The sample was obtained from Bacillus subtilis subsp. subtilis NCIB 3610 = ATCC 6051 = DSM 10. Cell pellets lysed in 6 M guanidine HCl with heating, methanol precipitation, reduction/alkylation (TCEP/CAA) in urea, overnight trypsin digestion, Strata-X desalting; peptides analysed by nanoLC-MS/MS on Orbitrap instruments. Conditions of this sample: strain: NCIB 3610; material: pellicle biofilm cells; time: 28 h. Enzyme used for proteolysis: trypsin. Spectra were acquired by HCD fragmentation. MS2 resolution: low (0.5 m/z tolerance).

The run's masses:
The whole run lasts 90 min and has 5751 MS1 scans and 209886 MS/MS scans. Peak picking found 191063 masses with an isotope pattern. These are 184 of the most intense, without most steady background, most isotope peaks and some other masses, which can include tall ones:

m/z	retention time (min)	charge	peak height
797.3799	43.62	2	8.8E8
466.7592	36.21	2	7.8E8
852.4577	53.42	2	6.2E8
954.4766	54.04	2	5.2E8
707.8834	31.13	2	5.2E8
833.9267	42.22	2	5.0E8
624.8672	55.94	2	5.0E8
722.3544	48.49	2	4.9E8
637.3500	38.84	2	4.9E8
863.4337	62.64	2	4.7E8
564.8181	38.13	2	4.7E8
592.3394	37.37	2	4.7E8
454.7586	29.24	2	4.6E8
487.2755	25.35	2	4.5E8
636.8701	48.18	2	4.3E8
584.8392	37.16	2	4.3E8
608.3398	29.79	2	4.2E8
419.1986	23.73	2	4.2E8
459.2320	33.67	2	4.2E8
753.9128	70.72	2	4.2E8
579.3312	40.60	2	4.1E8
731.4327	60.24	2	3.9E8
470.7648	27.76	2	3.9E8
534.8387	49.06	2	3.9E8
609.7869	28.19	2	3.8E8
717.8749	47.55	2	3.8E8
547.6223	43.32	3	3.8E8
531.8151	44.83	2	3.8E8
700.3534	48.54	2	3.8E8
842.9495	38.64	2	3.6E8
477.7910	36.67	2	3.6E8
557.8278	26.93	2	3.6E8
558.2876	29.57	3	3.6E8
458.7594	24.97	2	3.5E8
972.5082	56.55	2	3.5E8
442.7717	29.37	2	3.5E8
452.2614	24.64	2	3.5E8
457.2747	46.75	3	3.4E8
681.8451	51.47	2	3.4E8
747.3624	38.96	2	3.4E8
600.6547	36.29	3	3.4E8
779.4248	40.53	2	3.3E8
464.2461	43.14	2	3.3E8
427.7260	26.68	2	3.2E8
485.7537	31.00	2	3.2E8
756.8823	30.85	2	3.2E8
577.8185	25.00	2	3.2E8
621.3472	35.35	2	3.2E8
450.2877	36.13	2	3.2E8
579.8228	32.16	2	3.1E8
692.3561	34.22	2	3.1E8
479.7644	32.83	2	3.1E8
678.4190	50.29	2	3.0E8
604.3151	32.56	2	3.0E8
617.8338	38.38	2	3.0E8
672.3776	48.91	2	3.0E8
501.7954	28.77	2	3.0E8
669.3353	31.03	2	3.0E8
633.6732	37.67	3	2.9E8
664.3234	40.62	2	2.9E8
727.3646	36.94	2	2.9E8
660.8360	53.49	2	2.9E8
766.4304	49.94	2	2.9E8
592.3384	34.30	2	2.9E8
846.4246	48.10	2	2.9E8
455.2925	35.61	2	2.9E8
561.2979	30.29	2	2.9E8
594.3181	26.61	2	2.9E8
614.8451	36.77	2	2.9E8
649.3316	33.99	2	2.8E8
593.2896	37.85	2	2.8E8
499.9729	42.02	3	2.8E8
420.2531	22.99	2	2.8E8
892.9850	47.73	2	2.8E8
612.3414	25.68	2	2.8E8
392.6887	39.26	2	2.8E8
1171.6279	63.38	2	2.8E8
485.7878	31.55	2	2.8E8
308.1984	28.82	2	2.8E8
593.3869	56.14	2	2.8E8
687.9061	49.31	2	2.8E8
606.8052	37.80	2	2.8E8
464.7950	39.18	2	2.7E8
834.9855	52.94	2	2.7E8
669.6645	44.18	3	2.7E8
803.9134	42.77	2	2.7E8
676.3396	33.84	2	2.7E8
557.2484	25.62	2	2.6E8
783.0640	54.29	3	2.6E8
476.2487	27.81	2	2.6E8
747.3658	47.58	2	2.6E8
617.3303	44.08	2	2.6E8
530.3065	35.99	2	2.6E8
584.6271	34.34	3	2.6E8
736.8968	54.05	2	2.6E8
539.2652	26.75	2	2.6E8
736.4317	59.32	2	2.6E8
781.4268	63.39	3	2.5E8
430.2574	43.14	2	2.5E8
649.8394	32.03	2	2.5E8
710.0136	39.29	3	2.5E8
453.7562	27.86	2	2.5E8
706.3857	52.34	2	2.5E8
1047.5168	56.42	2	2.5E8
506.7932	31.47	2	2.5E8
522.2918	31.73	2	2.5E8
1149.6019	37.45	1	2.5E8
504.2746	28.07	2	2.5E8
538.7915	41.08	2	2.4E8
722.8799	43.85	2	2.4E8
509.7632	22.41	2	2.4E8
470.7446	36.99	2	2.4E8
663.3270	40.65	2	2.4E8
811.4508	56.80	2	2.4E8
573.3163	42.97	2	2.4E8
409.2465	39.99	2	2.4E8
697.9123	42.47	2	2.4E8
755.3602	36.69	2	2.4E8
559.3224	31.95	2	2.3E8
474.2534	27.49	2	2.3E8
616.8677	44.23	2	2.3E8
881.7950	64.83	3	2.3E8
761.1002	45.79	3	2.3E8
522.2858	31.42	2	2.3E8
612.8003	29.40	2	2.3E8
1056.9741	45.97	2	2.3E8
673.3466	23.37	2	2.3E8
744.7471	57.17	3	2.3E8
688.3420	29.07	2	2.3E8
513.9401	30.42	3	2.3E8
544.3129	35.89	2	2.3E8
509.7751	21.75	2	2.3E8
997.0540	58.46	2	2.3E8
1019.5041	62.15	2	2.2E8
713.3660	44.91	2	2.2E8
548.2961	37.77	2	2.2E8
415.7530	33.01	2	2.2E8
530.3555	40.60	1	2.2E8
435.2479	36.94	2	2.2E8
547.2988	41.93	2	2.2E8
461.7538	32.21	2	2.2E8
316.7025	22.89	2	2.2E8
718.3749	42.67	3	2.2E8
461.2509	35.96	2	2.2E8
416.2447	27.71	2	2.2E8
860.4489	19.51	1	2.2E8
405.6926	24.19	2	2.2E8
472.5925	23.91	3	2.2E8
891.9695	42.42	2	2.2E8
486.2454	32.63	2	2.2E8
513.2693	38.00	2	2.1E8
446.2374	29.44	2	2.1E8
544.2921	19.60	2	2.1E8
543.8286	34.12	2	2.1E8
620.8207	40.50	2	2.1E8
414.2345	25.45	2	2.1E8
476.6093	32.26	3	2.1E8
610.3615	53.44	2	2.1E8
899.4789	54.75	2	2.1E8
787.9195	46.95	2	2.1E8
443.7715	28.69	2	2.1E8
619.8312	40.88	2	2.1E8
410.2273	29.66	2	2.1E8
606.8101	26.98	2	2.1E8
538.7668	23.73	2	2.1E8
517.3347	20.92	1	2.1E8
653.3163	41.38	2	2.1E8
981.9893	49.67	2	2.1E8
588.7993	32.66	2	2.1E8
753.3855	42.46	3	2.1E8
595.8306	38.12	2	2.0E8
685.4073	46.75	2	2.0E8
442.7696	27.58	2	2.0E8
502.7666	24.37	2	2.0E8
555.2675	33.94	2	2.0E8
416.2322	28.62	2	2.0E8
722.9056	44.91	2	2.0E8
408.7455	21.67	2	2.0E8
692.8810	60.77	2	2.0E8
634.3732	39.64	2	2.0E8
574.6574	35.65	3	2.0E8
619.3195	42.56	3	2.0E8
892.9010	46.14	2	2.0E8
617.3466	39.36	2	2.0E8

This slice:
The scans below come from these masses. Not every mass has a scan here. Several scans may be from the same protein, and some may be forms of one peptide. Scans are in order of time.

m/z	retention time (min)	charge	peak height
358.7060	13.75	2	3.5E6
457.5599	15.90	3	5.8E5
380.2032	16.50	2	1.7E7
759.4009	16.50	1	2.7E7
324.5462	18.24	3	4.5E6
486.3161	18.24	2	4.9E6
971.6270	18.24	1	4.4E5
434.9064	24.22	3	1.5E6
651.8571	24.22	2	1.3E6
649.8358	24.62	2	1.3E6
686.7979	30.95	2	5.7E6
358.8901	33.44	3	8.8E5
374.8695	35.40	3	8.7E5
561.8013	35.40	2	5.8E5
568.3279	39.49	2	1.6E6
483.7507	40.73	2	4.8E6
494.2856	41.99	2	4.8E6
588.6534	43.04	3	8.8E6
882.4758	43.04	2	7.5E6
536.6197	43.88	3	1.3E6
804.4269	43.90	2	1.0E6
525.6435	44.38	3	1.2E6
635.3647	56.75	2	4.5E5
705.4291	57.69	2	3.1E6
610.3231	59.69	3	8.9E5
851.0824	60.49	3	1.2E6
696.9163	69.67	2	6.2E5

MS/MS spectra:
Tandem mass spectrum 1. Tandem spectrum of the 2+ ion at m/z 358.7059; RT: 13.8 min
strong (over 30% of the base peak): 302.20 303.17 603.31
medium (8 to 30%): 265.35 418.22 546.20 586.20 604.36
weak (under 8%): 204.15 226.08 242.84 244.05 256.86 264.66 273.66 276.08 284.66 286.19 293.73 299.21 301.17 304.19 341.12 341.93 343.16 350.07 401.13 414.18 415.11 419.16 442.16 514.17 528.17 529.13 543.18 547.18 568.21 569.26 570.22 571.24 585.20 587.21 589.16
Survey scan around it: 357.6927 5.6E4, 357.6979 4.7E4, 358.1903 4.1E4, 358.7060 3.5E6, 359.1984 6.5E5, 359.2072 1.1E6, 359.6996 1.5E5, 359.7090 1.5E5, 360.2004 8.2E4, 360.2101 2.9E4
Peptide: none found

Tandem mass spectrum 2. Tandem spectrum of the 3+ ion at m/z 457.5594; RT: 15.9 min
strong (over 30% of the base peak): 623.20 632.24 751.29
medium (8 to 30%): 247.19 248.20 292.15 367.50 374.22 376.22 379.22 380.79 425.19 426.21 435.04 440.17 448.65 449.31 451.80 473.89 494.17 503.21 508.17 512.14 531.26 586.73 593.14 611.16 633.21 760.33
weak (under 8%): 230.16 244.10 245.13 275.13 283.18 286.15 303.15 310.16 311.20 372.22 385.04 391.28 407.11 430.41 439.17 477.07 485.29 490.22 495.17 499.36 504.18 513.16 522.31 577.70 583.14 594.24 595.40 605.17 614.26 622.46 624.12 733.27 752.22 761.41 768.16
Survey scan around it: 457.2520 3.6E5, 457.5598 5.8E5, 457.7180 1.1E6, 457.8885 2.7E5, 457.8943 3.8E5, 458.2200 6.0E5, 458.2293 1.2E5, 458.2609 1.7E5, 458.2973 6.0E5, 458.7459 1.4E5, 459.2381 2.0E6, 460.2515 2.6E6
Peptide: no confident match

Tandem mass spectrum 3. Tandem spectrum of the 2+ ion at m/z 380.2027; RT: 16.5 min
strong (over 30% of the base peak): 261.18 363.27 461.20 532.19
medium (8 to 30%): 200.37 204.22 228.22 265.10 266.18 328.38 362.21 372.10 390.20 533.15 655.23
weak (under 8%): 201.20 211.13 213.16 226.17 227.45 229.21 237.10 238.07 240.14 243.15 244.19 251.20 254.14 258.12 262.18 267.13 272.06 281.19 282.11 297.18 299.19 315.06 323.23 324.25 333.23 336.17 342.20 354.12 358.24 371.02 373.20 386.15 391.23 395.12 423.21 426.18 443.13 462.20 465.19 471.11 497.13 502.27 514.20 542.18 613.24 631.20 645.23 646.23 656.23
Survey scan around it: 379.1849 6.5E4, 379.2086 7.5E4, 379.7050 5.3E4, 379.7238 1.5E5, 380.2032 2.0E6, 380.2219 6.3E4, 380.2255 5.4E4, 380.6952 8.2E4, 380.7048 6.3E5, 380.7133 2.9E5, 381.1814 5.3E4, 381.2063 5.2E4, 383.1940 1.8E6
Peptide: NLAAEGGK
Match confidence: 99%
Fragment assignments: 204.22 is y2, 261.18 is y3, 390.20 is y4, 461.20 is y5, 532.19 is y6, 645.23 is y7, 228.22 is b2, 299.19 is b3, 244.19 is y3-17, 514.20 is y6-18, 211.13 is b2-17, 282.11 is b3-17, 200.37 is a2, 342.20 is a4, 391.23 is y4 isotope, 462.20 is y5 isotope, 533.15 is y6 isotope, 646.23 is y7 isotope

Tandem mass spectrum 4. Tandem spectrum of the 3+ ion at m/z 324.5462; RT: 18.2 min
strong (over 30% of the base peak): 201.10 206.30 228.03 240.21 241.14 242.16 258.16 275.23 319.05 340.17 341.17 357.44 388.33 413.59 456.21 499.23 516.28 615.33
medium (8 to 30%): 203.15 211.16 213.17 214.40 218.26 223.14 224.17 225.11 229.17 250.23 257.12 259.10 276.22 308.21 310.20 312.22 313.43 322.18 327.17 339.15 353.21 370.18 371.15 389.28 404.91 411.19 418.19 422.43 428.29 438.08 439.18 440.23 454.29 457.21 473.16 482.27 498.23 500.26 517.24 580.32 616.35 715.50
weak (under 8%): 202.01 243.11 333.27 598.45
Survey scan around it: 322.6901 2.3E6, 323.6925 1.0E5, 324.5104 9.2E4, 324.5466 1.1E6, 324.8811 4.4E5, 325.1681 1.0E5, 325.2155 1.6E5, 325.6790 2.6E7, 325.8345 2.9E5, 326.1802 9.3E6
Peptide: KEVVQLKK
Match confidence: 99%
Fragment assignments: 275.23 is y2, 388.33 is y3, 516.28 is y4, 615.33 is y5, 308.21 is y5(2+), 422.43 is y7(2+), 258.16 is b2, 456.21 is b4, 413.59 is b7(2+), 598.45 is y5-17, 389.28 is y3 isotope, 457.21 is b4 isotope, 616.35 is y5 isotope

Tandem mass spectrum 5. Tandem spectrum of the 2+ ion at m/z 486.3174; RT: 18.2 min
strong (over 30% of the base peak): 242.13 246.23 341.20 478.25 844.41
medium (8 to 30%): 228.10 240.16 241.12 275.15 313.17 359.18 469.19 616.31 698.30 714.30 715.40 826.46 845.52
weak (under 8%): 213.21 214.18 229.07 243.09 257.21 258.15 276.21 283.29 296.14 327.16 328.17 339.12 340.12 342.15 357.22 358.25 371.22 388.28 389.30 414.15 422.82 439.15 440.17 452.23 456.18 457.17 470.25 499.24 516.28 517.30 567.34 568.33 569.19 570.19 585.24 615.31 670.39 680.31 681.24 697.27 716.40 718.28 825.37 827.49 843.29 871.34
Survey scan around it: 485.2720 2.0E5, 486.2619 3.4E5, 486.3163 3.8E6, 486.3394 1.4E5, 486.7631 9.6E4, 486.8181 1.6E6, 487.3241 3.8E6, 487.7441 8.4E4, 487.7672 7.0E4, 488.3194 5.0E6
Same neutral mass as scan 4, in a different charge state and at about the same time. Recurring here: scan 4's b4, y2, y3, y4 and y5.
Peptide: KEVVQLKK
Match confidence: 99%
Fragment assignments: 275.15 is y2, 388.28 is y3, 516.28 is y4, 615.31 is y5, 714.30 is y6, 357.22 is b3, 456.18 is b4, 257.21 is y2-18, 371.22 is y3-17, 499.24 is y4-17, 826.46 is y7-17, 240.16 is b2-18, 339.12 is b3-18, 340.12 is b3-17, 439.15 is b4-17, 567.34 is b5-17, 680.31 is b6-17, 478.25 is prec-17(2+), 827.49 is y7-17 isotope

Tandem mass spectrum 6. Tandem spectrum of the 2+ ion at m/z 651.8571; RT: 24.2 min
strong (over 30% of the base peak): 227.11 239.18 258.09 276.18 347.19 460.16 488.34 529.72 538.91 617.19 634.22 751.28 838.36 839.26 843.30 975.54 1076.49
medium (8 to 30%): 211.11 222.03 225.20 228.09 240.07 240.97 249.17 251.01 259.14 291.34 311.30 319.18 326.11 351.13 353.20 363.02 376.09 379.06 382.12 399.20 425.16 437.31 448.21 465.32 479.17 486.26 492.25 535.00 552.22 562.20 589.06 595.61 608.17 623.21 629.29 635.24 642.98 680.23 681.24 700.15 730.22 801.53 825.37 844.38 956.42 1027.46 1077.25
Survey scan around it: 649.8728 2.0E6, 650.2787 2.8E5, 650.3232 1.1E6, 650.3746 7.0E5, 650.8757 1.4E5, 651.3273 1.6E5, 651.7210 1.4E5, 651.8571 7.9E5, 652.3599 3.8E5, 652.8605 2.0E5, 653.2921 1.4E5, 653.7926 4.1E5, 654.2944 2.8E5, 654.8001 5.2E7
Peptide: LITHSGAYIAEK
Match confidence: 99%
Fragment assignments: 276.18 is y2, 347.19 is y3, 460.16 is y4, 623.21 is y5, 751.28 is y7, 838.36 is y8, 975.54 is y9, 488.34 is y9(2+), 1076.49 is y10, 538.91 is y10(2+), 227.11 is b2, 465.32 is b4, 552.22 is b5, 680.23 is b7, 843.30 is b8, 956.42 is b9, 1027.46 is b10, 825.37 is b8-18, 437.31 is a4, 642.98 is prec-18(2+), 681.24 is b7 isotope, 839.26 is y8 isotope, 844.38 is b8 isotope

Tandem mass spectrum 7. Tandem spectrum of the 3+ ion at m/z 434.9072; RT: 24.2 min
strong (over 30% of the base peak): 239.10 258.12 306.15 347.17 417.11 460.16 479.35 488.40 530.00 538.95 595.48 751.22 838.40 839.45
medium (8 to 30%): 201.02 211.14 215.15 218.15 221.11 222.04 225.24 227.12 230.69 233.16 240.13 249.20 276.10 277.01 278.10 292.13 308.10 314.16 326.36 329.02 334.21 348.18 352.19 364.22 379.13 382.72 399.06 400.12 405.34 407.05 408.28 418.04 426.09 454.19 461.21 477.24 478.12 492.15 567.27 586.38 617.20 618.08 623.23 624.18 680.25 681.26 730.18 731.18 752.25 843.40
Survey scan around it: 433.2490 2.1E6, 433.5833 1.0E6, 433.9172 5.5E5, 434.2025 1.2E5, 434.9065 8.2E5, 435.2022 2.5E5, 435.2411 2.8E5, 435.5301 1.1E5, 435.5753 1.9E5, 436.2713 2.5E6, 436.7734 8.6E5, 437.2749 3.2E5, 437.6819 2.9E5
Same neutral mass as scan 6, at another charge and at about the same time. Recurring here: scan 6's y2, y3, y4, y5, y7, y8, y9(2+) and y10(2+).
Peptide: LITHSGAYIAEK
Match confidence: 99%
Fragment assignments: 276.10 is y2, 347.17 is y3, 460.16 is y4, 230.69 is y4(2+), 623.23 is y5, 751.22 is y7, 838.40 is y8, 488.40 is y9(2+), 538.95 is y10(2+), 595.48 is y11(2+), 227.12 is b2, 233.16 is b4(2+), 680.25 is b7, 843.40 is b8, 461.21 is y4 isotope, 681.26 is b7 isotope, 752.25 is y7 isotope, 839.45 is y8 isotope

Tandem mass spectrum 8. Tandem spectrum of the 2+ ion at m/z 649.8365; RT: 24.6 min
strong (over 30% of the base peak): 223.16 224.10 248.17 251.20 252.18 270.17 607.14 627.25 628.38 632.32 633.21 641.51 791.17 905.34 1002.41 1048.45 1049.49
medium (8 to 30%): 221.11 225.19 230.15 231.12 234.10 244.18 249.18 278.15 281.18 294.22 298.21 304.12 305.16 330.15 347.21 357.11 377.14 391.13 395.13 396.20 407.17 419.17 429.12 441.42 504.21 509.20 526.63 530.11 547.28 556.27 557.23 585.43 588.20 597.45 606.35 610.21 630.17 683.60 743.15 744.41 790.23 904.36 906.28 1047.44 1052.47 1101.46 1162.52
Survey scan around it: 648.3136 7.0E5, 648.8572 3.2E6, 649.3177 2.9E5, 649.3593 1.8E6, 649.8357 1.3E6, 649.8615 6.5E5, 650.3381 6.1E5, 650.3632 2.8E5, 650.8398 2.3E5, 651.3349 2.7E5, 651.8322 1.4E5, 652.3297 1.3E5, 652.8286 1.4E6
Peptide: K[Butyryl]VEEAYNFTK
Match confidence: 85%
Fragment assignments: 248.17 is y2, 395.13 is y3, 509.20 is y4, 743.15 is y6, 298.21 is b2, 556.27 is b4, 627.25 is b5, 790.23 is b6, 904.36 is b7, 377.14 is y3-18, 281.18 is b2-17, 610.21 is b5-17, 270.17 is a2

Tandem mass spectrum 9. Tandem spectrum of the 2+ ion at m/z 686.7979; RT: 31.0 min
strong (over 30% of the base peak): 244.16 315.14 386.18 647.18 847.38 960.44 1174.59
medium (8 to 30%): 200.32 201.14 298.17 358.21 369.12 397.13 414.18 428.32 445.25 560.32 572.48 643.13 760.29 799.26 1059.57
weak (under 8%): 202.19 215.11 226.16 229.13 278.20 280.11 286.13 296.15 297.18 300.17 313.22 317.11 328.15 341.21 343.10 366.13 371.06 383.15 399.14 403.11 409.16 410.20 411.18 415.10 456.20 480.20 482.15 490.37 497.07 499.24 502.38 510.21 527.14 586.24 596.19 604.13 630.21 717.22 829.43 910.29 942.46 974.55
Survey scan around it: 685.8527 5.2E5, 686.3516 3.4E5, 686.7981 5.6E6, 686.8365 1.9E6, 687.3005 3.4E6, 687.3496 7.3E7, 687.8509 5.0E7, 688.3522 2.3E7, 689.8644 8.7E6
Peptide: SNDEQGVAYMMK
Match confidence: 90%
Fragment assignments: 278.20 is y2, 409.16 is y3, 572.48 is y4, 643.13 is y5, 799.26 is y7, 586.24 is y10(2+), 317.11 is b3, 910.29 is y8-17, 300.17 is b3-17, 428.32 is b4-18

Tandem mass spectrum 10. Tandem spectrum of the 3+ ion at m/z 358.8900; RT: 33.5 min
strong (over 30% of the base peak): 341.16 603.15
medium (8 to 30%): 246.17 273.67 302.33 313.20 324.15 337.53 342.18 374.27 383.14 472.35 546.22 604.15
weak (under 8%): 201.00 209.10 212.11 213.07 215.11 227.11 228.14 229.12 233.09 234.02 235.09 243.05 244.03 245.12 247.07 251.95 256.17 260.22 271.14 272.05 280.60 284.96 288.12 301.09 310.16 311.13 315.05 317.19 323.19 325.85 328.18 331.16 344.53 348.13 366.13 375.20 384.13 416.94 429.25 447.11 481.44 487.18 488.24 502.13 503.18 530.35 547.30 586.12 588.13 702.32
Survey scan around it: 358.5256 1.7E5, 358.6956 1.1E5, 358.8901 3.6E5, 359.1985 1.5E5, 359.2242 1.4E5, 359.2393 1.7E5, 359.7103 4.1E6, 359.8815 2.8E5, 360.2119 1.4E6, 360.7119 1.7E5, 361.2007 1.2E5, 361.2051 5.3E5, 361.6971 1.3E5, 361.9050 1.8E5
Peptide: no reliable match

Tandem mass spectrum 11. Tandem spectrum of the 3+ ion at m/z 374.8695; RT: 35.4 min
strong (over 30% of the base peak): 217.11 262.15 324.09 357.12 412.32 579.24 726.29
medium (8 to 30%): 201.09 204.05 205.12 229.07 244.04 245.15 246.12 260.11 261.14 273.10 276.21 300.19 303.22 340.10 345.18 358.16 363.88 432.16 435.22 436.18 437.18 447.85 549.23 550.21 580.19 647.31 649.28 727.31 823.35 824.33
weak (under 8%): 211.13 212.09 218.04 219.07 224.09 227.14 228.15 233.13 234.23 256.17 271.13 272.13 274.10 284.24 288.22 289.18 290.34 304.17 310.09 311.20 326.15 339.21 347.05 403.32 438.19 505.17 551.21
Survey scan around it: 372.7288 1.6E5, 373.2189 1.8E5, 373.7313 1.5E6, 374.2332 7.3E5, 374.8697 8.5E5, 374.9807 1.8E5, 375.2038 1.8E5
Peptide: IDAPFFEKR
Match confidence: 99%
Fragment assignments: 303.22 is y2, 432.16 is y3, 217.11 is y3(2+), 579.24 is y4, 726.29 is y5, 363.88 is y5(2+), 823.35 is y6, 412.32 is y6(2+), 447.85 is y7(2+), 505.17 is y8(2+), 229.07 is b2, 300.19 is b3, 273.10 is b5(2+), 211.13 is b2-18, 201.09 is a2, 580.19 is y4 isotope, 727.31 is y5 isotope, 824.33 is y6 isotope

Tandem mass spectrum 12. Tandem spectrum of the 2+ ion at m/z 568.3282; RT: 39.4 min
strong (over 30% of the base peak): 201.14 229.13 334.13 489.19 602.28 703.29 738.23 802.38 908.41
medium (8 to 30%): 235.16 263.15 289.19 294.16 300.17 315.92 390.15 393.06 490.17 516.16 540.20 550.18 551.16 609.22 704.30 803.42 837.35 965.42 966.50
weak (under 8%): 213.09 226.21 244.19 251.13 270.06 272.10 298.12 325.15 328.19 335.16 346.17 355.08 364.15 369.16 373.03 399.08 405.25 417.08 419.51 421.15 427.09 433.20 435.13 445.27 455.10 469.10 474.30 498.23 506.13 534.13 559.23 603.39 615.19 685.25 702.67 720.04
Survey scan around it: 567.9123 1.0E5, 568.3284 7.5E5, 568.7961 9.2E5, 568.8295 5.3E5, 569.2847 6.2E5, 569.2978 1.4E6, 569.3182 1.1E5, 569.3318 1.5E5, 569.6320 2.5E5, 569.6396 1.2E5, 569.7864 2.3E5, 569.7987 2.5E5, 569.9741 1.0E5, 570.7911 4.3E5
Peptide: GIYVTLVTNR
Match confidence: 99%
Fragment assignments: 289.19 is y2, 390.15 is y3, 489.19 is y4, 602.28 is y5, 703.29 is y6, 802.38 is y7, 965.42 is y8, 540.20 is y9(2+), 334.13 is b3, 433.20 is b4, 534.13 is b5, 272.10 is y2-17, 373.03 is y3-17, 685.25 is y6-18, 516.16 is b5-18, 405.25 is a4, 559.23 is prec-18(2+), 490.17 is y4 isotope, 603.39 is y5 isotope, 704.30 is y6 isotope, 803.42 is y7 isotope, 966.50 is y8 isotope

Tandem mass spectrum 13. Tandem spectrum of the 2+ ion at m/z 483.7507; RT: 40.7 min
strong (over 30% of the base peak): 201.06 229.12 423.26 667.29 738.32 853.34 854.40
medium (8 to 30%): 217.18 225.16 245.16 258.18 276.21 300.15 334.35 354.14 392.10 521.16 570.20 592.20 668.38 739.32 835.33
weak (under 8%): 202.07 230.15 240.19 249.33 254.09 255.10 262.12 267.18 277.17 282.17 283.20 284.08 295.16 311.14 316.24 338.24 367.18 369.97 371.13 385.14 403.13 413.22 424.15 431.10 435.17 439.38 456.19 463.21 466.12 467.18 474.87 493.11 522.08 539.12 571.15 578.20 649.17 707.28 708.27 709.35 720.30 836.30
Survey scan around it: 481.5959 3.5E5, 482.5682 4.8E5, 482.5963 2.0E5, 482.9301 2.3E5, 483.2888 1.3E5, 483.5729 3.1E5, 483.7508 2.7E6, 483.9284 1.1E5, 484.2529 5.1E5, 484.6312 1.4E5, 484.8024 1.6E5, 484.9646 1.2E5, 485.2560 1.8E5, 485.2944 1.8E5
Compared with scan 11, the neutral mass is about 156.10 Da lighter. Recurring here: that scan's b2 and b3. Shifted by that mass, divided by the ion's charge: scan 11's y3 to 276.21 (y2 here), y4 to 423.26 (y3 here), y5 to 570.20 (y4 here), y6 to 667.29 (y5 here), y6(2+) to 334.35 (y5(2+) here).
Peptide: IDAPFFEK
Match confidence: 99%
Fragment assignments: 276.21 is y2, 423.26 is y3, 570.20 is y4, 667.29 is y5, 334.35 is y5(2+), 738.32 is y6, 853.34 is y7, 229.12 is b2, 300.15 is b3, 258.18 is y2-18, 720.30 is y6-18, 835.33 is y7-18, 282.17 is b3-18, 201.06 is a2, 424.15 is y3 isotope, 571.15 is y4 isotope, 668.38 is y5 isotope, 739.32 is y6 isotope, 854.40 is y7 isotope

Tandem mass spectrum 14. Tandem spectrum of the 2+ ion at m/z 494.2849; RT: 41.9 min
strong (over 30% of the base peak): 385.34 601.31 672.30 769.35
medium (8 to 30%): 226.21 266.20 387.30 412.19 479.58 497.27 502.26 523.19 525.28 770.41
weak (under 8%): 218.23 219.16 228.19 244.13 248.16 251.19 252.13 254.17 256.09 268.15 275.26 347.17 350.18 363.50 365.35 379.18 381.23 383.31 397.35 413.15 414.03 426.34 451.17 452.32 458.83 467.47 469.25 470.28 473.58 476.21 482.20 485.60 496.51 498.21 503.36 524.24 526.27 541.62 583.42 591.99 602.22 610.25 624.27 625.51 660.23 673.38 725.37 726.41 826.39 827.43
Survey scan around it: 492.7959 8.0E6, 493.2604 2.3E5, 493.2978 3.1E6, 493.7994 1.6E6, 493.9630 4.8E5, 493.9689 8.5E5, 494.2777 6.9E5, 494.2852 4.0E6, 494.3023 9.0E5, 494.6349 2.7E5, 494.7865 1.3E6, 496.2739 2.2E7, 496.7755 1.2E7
Peptide: AFPAVDVIR
Match confidence: 99%
Fragment assignments: 387.30 is y3, 502.26 is y4, 601.31 is y5, 672.30 is y6, 769.35 is y7, 385.34 is y7(2+), 219.16 is b2, 503.36 is y4 isotope, 602.22 is y5 isotope, 673.38 is y6 isotope, 770.41 is y7 isotope

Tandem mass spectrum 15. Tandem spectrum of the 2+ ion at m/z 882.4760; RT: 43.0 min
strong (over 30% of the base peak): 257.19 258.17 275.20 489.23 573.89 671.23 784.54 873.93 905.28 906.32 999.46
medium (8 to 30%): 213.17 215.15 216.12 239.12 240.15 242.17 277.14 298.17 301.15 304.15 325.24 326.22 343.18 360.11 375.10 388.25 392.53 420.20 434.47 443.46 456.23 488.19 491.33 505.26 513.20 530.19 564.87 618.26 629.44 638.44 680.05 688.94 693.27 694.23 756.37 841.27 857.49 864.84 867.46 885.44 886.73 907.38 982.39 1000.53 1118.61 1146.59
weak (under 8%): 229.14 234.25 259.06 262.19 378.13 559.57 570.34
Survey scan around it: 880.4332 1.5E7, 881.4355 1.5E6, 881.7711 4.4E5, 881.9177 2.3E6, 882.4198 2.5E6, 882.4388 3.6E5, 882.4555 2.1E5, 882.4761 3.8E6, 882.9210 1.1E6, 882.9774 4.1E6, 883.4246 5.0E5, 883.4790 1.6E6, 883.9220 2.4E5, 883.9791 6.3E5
Peptide: RWLGGTLTNFETIQK
Match confidence: 99%
Fragment assignments: 275.20 is y2, 388.25 is y3, 489.23 is y4, 618.26 is y5, 343.18 is b2, 456.23 is b3, 513.20 is b4, 570.34 is b5, 671.23 is b6, 784.54 is b7, 885.44 is b8, 999.46 is b9, 1146.59 is b10, 573.89 is b10(2+), 638.44 is b11(2+), 688.94 is b12(2+), 257.19 is y2-18, 325.24 is b2-18, 867.46 is b8-18, 982.39 is b9-17, 857.49 is a8, 1118.61 is a10, 1000.53 is b9 isotope

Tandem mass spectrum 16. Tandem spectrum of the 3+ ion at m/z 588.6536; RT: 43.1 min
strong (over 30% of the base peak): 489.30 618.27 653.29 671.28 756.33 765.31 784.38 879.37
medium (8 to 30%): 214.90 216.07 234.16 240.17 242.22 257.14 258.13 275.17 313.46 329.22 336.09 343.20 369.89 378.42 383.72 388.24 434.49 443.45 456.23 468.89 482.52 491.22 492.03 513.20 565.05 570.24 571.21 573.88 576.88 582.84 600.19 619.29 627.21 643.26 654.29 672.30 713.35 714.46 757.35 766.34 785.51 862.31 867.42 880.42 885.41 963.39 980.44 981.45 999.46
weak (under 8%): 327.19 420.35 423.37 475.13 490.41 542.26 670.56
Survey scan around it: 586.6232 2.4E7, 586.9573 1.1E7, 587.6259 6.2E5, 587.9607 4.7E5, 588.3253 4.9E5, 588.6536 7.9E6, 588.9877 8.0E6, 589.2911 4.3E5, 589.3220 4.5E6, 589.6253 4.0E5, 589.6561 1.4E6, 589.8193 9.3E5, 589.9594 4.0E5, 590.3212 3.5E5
Same neutral mass as scan 15, at another charge and at about the same time. Shared peaks include scan 15's b7, b8, b9, b10(2+), y2, y3, y4 and y5.
Peptide: RWLGGTLTNFETIQK
Match confidence: 99%
Fragment assignments: 275.17 is y2, 388.24 is y3, 489.30 is y4, 618.27 is y5, 765.31 is y6, 879.37 is y7, 980.44 is y8, 343.20 is b2, 456.23 is b3, 513.20 is b4, 570.24 is b5, 671.28 is b6, 336.09 is b6(2+), 784.38 is b7, 885.41 is b8, 443.45 is b8(2+), 999.46 is b9, 573.88 is b10(2+), 862.31 is y7-17, 963.39 is y8-17, 653.29 is b6-18, 327.19 is b6-18(2+), 867.42 is b8-18, 542.26 is a5, 643.26 is a6, 257.14 is y2-18 or b4(2+), 491.22 is y8(2+) or b9-18(2+), 582.84 is prec-18(3+), 490.41 is y4 isotope, 571.21 is b5 isotope, 619.29 is y5 isotope, 672.30 is b6 isotope, 766.34 is y6 isotope, 785.51 is b7 isotope, 880.42 is y7 isotope, 981.45 is y8 isotope

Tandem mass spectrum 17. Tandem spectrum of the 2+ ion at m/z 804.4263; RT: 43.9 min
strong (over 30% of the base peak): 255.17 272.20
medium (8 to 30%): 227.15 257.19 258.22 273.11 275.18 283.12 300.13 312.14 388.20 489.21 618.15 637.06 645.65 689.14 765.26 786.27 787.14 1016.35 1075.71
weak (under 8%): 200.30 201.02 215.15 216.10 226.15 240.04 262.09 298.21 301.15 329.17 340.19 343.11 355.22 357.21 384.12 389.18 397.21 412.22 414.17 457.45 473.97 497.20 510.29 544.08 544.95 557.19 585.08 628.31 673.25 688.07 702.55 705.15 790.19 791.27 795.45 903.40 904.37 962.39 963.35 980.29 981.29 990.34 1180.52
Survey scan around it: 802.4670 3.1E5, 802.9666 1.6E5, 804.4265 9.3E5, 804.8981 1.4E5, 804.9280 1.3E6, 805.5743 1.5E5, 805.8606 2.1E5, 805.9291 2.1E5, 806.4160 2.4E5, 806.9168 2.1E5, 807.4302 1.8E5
Compared with scan 15, the neutral mass is about 156.10 Da lighter. Recurring here: scan 15's y2, y3, y4 and y5. Shifted by that mass: that scan's b3 to 300.13 (b2 here), b4 to 357.21 (b3 here), b5 to 414.17 (b4 here), b7 to 628.31 (b6 here), b10 to 990.34 (b9 here).
Peptide: WLGGTLTNFETIQK
Match confidence: 99%
Fragment assignments: 275.18 is y2, 388.20 is y3, 489.21 is y4, 618.15 is y5, 765.26 is y6, 300.13 is b2, 357.21 is b3, 414.17 is b4, 628.31 is b6, 990.34 is b9, 257.19 is y2-18, 283.12 is b2-17, 497.20 is b5-18, 272.20 is a2, 329.17 is a3, 795.45 is prec-18(2+)

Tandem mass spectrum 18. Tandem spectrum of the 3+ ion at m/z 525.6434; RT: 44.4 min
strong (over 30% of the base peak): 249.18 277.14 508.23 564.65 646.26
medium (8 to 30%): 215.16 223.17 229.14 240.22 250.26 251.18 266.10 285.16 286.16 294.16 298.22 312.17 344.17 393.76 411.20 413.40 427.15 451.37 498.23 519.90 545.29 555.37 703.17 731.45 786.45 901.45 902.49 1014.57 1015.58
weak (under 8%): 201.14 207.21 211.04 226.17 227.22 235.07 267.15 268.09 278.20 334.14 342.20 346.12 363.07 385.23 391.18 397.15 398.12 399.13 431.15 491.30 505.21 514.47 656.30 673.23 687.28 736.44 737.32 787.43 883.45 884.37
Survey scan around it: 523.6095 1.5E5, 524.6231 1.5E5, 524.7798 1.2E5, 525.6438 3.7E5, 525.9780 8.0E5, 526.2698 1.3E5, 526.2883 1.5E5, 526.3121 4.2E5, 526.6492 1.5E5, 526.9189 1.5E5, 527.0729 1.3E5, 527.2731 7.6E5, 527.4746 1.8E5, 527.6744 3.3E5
Peptide: NGIYIIDLQKTVK[Butyryl]
Match confidence: 35%
Alternatives: NGIYIIDLQK[Butyryl]TVK (5%)
The peaks do not settle the modification site.
Fragment assignments (first sequence): 545.29 is y4, 673.23 is y5, 786.45 is y6, 393.76 is y6(2+), 901.45 is y7, 451.37 is y7(2+), 1014.57 is y8, 508.23 is y8(2+), 564.65 is y9(2+), 646.26 is y10(2+), 285.16 is b3, 298.22 is y2-18, 883.45 is y7-18, 555.37 is y9-18(2+), 268.09 is b3-17, 519.90 is prec-18(3+), 787.43 is y6 isotope

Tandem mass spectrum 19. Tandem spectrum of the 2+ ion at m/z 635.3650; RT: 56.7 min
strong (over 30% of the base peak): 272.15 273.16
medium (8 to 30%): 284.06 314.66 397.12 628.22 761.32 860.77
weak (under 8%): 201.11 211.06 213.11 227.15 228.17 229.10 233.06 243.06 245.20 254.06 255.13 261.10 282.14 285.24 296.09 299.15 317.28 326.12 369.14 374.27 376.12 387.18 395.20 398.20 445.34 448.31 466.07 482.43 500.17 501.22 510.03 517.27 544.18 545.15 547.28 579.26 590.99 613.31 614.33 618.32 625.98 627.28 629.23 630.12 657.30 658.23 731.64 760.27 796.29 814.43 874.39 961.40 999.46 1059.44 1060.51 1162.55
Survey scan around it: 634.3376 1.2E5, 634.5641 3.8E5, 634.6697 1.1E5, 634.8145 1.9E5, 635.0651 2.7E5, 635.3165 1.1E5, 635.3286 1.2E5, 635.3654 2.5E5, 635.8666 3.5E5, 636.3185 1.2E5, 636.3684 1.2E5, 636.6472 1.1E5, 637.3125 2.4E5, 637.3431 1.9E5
Peptide: LPDALFIIDPR
Match confidence: 99%
Fragment assignments: 272.15 is y2, 387.18 is y3, 500.17 is y4, 613.31 is y5, 760.27 is y6, 1059.44 is y9, 211.06 is b2, 326.12 is b3, 397.12 is b4, 657.30 is b6, 254.06 is y2-18, 255.13 is y2-17

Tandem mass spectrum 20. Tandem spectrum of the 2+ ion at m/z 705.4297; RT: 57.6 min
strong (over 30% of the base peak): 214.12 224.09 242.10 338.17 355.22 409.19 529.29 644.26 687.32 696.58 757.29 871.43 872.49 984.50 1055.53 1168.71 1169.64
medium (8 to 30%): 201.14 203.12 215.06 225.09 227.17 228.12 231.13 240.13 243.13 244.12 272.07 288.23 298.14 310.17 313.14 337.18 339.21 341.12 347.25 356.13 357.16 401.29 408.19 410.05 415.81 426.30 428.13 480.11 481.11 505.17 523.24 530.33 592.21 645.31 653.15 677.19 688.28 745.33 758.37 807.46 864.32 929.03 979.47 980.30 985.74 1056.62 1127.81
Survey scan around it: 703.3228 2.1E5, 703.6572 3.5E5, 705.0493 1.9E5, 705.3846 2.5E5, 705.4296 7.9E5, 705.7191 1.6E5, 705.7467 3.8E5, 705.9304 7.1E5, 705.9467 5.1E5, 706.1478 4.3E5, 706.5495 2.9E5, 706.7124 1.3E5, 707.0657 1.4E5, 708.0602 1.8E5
Peptide: QLLALNIDGALLR
Match confidence: 99%
Fragment assignments: 288.23 is y2, 401.29 is y3, 529.29 is y5, 644.26 is y6, 757.29 is y7, 871.43 is y8, 984.50 is y9, 1055.53 is y10, 1168.71 is y11, 242.10 is b2, 355.22 is b3, 426.30 is b4, 224.09 is b2-18, 337.18 is b3-18, 338.17 is b3-17, 408.19 is b4-18, 409.19 is b4-17, 214.12 is a2, 696.58 is prec-18(2+), 356.13 is b3 isotope, 410.05 is b4-17 isotope, 530.33 is y5 isotope, 645.31 is y6 isotope, 758.37 is y7 isotope, 872.49 is y8 isotope, 1056.62 is y10 isotope, 1169.64 is y11 isotope

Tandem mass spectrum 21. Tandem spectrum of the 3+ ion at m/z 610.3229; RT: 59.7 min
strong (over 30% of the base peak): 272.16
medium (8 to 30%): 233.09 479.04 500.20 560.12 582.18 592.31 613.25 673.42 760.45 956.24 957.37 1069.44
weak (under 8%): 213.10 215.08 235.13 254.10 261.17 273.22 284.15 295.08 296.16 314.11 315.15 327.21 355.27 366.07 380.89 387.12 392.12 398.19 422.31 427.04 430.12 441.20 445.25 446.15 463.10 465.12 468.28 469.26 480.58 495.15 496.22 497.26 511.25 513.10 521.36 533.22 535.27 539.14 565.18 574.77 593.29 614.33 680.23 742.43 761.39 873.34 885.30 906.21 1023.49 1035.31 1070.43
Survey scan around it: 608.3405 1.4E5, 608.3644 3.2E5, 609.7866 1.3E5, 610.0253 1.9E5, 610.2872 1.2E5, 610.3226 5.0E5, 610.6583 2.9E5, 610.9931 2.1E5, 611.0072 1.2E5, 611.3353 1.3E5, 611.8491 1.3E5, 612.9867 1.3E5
Against scan 19, this peptide measures about 559.23 Da heavier. Recurring here: scan 19's y2, y3, y4, y5 and y6. Shifted by that mass: that scan's b3 to 885.30 (b7 here), b4 to 956.24 (b8 here).
Peptide: DMK[Butyryl]DLPDALFIIDPR
Match confidence: 75%
Fragment assignments: 272.16 is y2, 387.12 is y3, 500.20 is y4, 613.25 is y5, 760.45 is y6, 445.25 is b3, 560.12 is b4, 673.42 is b5, 885.30 is b7, 956.24 is b8, 479.04 is b8(2+), 1069.44 is b9, 535.27 is b9(2+), 254.10 is y2-18, 761.39 is y6 isotope, 957.37 is b8 isotope, 1070.43 is b9 isotope

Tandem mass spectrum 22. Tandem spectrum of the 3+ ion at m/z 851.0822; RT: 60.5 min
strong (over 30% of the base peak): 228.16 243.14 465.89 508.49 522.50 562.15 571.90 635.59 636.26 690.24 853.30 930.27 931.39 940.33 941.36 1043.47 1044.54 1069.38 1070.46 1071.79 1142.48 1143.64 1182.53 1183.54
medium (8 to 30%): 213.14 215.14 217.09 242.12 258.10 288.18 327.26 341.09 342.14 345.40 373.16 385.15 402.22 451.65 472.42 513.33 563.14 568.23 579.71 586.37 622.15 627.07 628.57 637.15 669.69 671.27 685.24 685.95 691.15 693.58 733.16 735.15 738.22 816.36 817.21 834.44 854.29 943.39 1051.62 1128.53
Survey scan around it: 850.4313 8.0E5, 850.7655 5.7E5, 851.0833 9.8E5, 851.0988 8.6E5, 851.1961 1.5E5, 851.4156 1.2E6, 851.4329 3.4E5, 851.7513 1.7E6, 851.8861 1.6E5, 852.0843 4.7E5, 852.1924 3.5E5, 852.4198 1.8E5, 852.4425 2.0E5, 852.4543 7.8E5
Peptide: ISDDHTFNIVQVLESYQC[Carbamidomethyl]NIR
Match confidence: 99%
Fragment assignments: 288.18 is y2, 402.22 is y3, 562.15 is y4, 690.24 is y5, 853.30 is y6, 940.33 is y7, 1069.38 is y8, 1182.53 is y9, 568.23 is b5, 816.36 is b7, 930.27 is b8, 465.89 is b8(2+), 1043.47 is b9, 522.50 is b9(2+), 1142.48 is b10, 571.90 is b10(2+), 636.26 is b11(2+), 685.24 is b12(2+), 385.15 is y3-17, 563.14 is y4 isotope, 691.15 is y5 isotope, 854.29 is y6 isotope, 941.36 is y7 isotope, 1044.54 is b9 isotope, 1070.46 is y8 isotope, 1143.64 is b10 isotope, 1183.54 is y9 isotope

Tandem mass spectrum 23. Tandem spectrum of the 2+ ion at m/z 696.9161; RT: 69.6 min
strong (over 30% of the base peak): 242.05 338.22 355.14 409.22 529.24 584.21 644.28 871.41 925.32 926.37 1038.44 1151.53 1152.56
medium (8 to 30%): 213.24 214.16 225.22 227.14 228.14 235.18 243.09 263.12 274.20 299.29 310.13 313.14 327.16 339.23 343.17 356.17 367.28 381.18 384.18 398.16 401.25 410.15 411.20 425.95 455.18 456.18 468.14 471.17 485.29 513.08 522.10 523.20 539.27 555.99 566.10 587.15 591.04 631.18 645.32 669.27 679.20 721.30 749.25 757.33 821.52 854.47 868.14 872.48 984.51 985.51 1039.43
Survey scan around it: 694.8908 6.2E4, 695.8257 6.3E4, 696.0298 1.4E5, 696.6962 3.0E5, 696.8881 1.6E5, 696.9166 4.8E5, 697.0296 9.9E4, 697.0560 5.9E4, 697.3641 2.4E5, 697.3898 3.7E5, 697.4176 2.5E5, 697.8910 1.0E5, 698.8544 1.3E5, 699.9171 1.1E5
Against scan 20, the neutral mass is about 17.03 Da lighter. Recurring here: that scan's y3, y5, y6, y7, y8 and y9. Shifted by that mass: scan 20's b3 to 338.22, b4 to 409.22.
Peptide: [Gln->pyro-Glu]-QLLALNIDGALLR
Match confidence: 99%
Fragment assignments: 401.25 is y3, 529.24 is y5, 644.28 is y6, 757.33 is y7, 871.41 is y8, 984.51 is y9, 338.22 is b3, 409.22 is b4, 749.25 is b7, 384.18 is y3-17, 455.18 is y4-17, 310.13 is a3, 381.18 is a4, 410.15 is b4 isotope, 645.32 is y6 isotope, 872.48 is y8 isotope, 985.51 is y9 isotope

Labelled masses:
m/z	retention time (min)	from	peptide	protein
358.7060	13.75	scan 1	not assigned	-
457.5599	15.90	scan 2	not assigned	-
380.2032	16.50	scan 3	NLAAEGGK	rpsB
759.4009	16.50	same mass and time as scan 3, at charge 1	NLAAEGGK	rpsB
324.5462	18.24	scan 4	KEVVQLKK	rpsB
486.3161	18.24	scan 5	KEVVQLKK	rpsB
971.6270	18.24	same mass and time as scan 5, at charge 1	KEVVQLKK	rpsB
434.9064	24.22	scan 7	LITHSGAYIAEK	yhaX
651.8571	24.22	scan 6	LITHSGAYIAEK	yhaX
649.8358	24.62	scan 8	K[Butyryl]VEEAYNFTK	rpsB
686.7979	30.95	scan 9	SNDEQGVAYMMK	yhaX
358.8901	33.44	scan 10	not assigned	-
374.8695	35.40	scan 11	IDAPFFEKR	yhaX
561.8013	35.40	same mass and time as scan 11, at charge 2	IDAPFFEKR	yhaX
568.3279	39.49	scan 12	GIYVTLVTNR	yhaX
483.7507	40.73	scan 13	IDAPFFEK	yhaX
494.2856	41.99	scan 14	AFPAVDVIR	yhaX
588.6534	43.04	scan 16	RWLGGTLTNFETIQK	rpsB
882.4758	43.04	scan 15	RWLGGTLTNFETIQK	rpsB
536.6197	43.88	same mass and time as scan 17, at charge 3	WLGGTLTNFETIQK	rpsB
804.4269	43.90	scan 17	WLGGTLTNFETIQK	rpsB
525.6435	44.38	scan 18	NGIYIIDLQKTVK[Butyryl] (only a guess)	rpsB, if the peptide is right
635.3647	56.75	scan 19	LPDALFIIDPR	rpsB
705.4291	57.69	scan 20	QLLALNIDGALLR	yhaX
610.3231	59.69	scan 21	DMK[Butyryl]DLPDALFIIDPR (uncertain)	rpsB, if the peptide is right
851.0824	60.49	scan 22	ISDDHTFNIVQVLESYQC[Carbamidomethyl]NIR	yhaX
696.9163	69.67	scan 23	[Gln->pyro-Glu]-QLLALNIDGALLR	yhaX

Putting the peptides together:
- Scans 3, 4, 5, 8, 15, 16, 17 and 19: 6 peptides of Small ribosomal subunit protein uS2 (rpsB, P21464). These scans cover residues 49-66, 95-109, 132-139 and 157-167 of its 246 residues. Scans 18 and 21 may belong here too.
- Scans 6, 7, 9, 11, 12, 13, 14, 20, 22 and 23: 8 peptides of Stress response protein YhaX (yhaX, O07539). These scans cover residues 4-16, 36-45, 63-104, 177-185 and 257-268 of its 288 residues.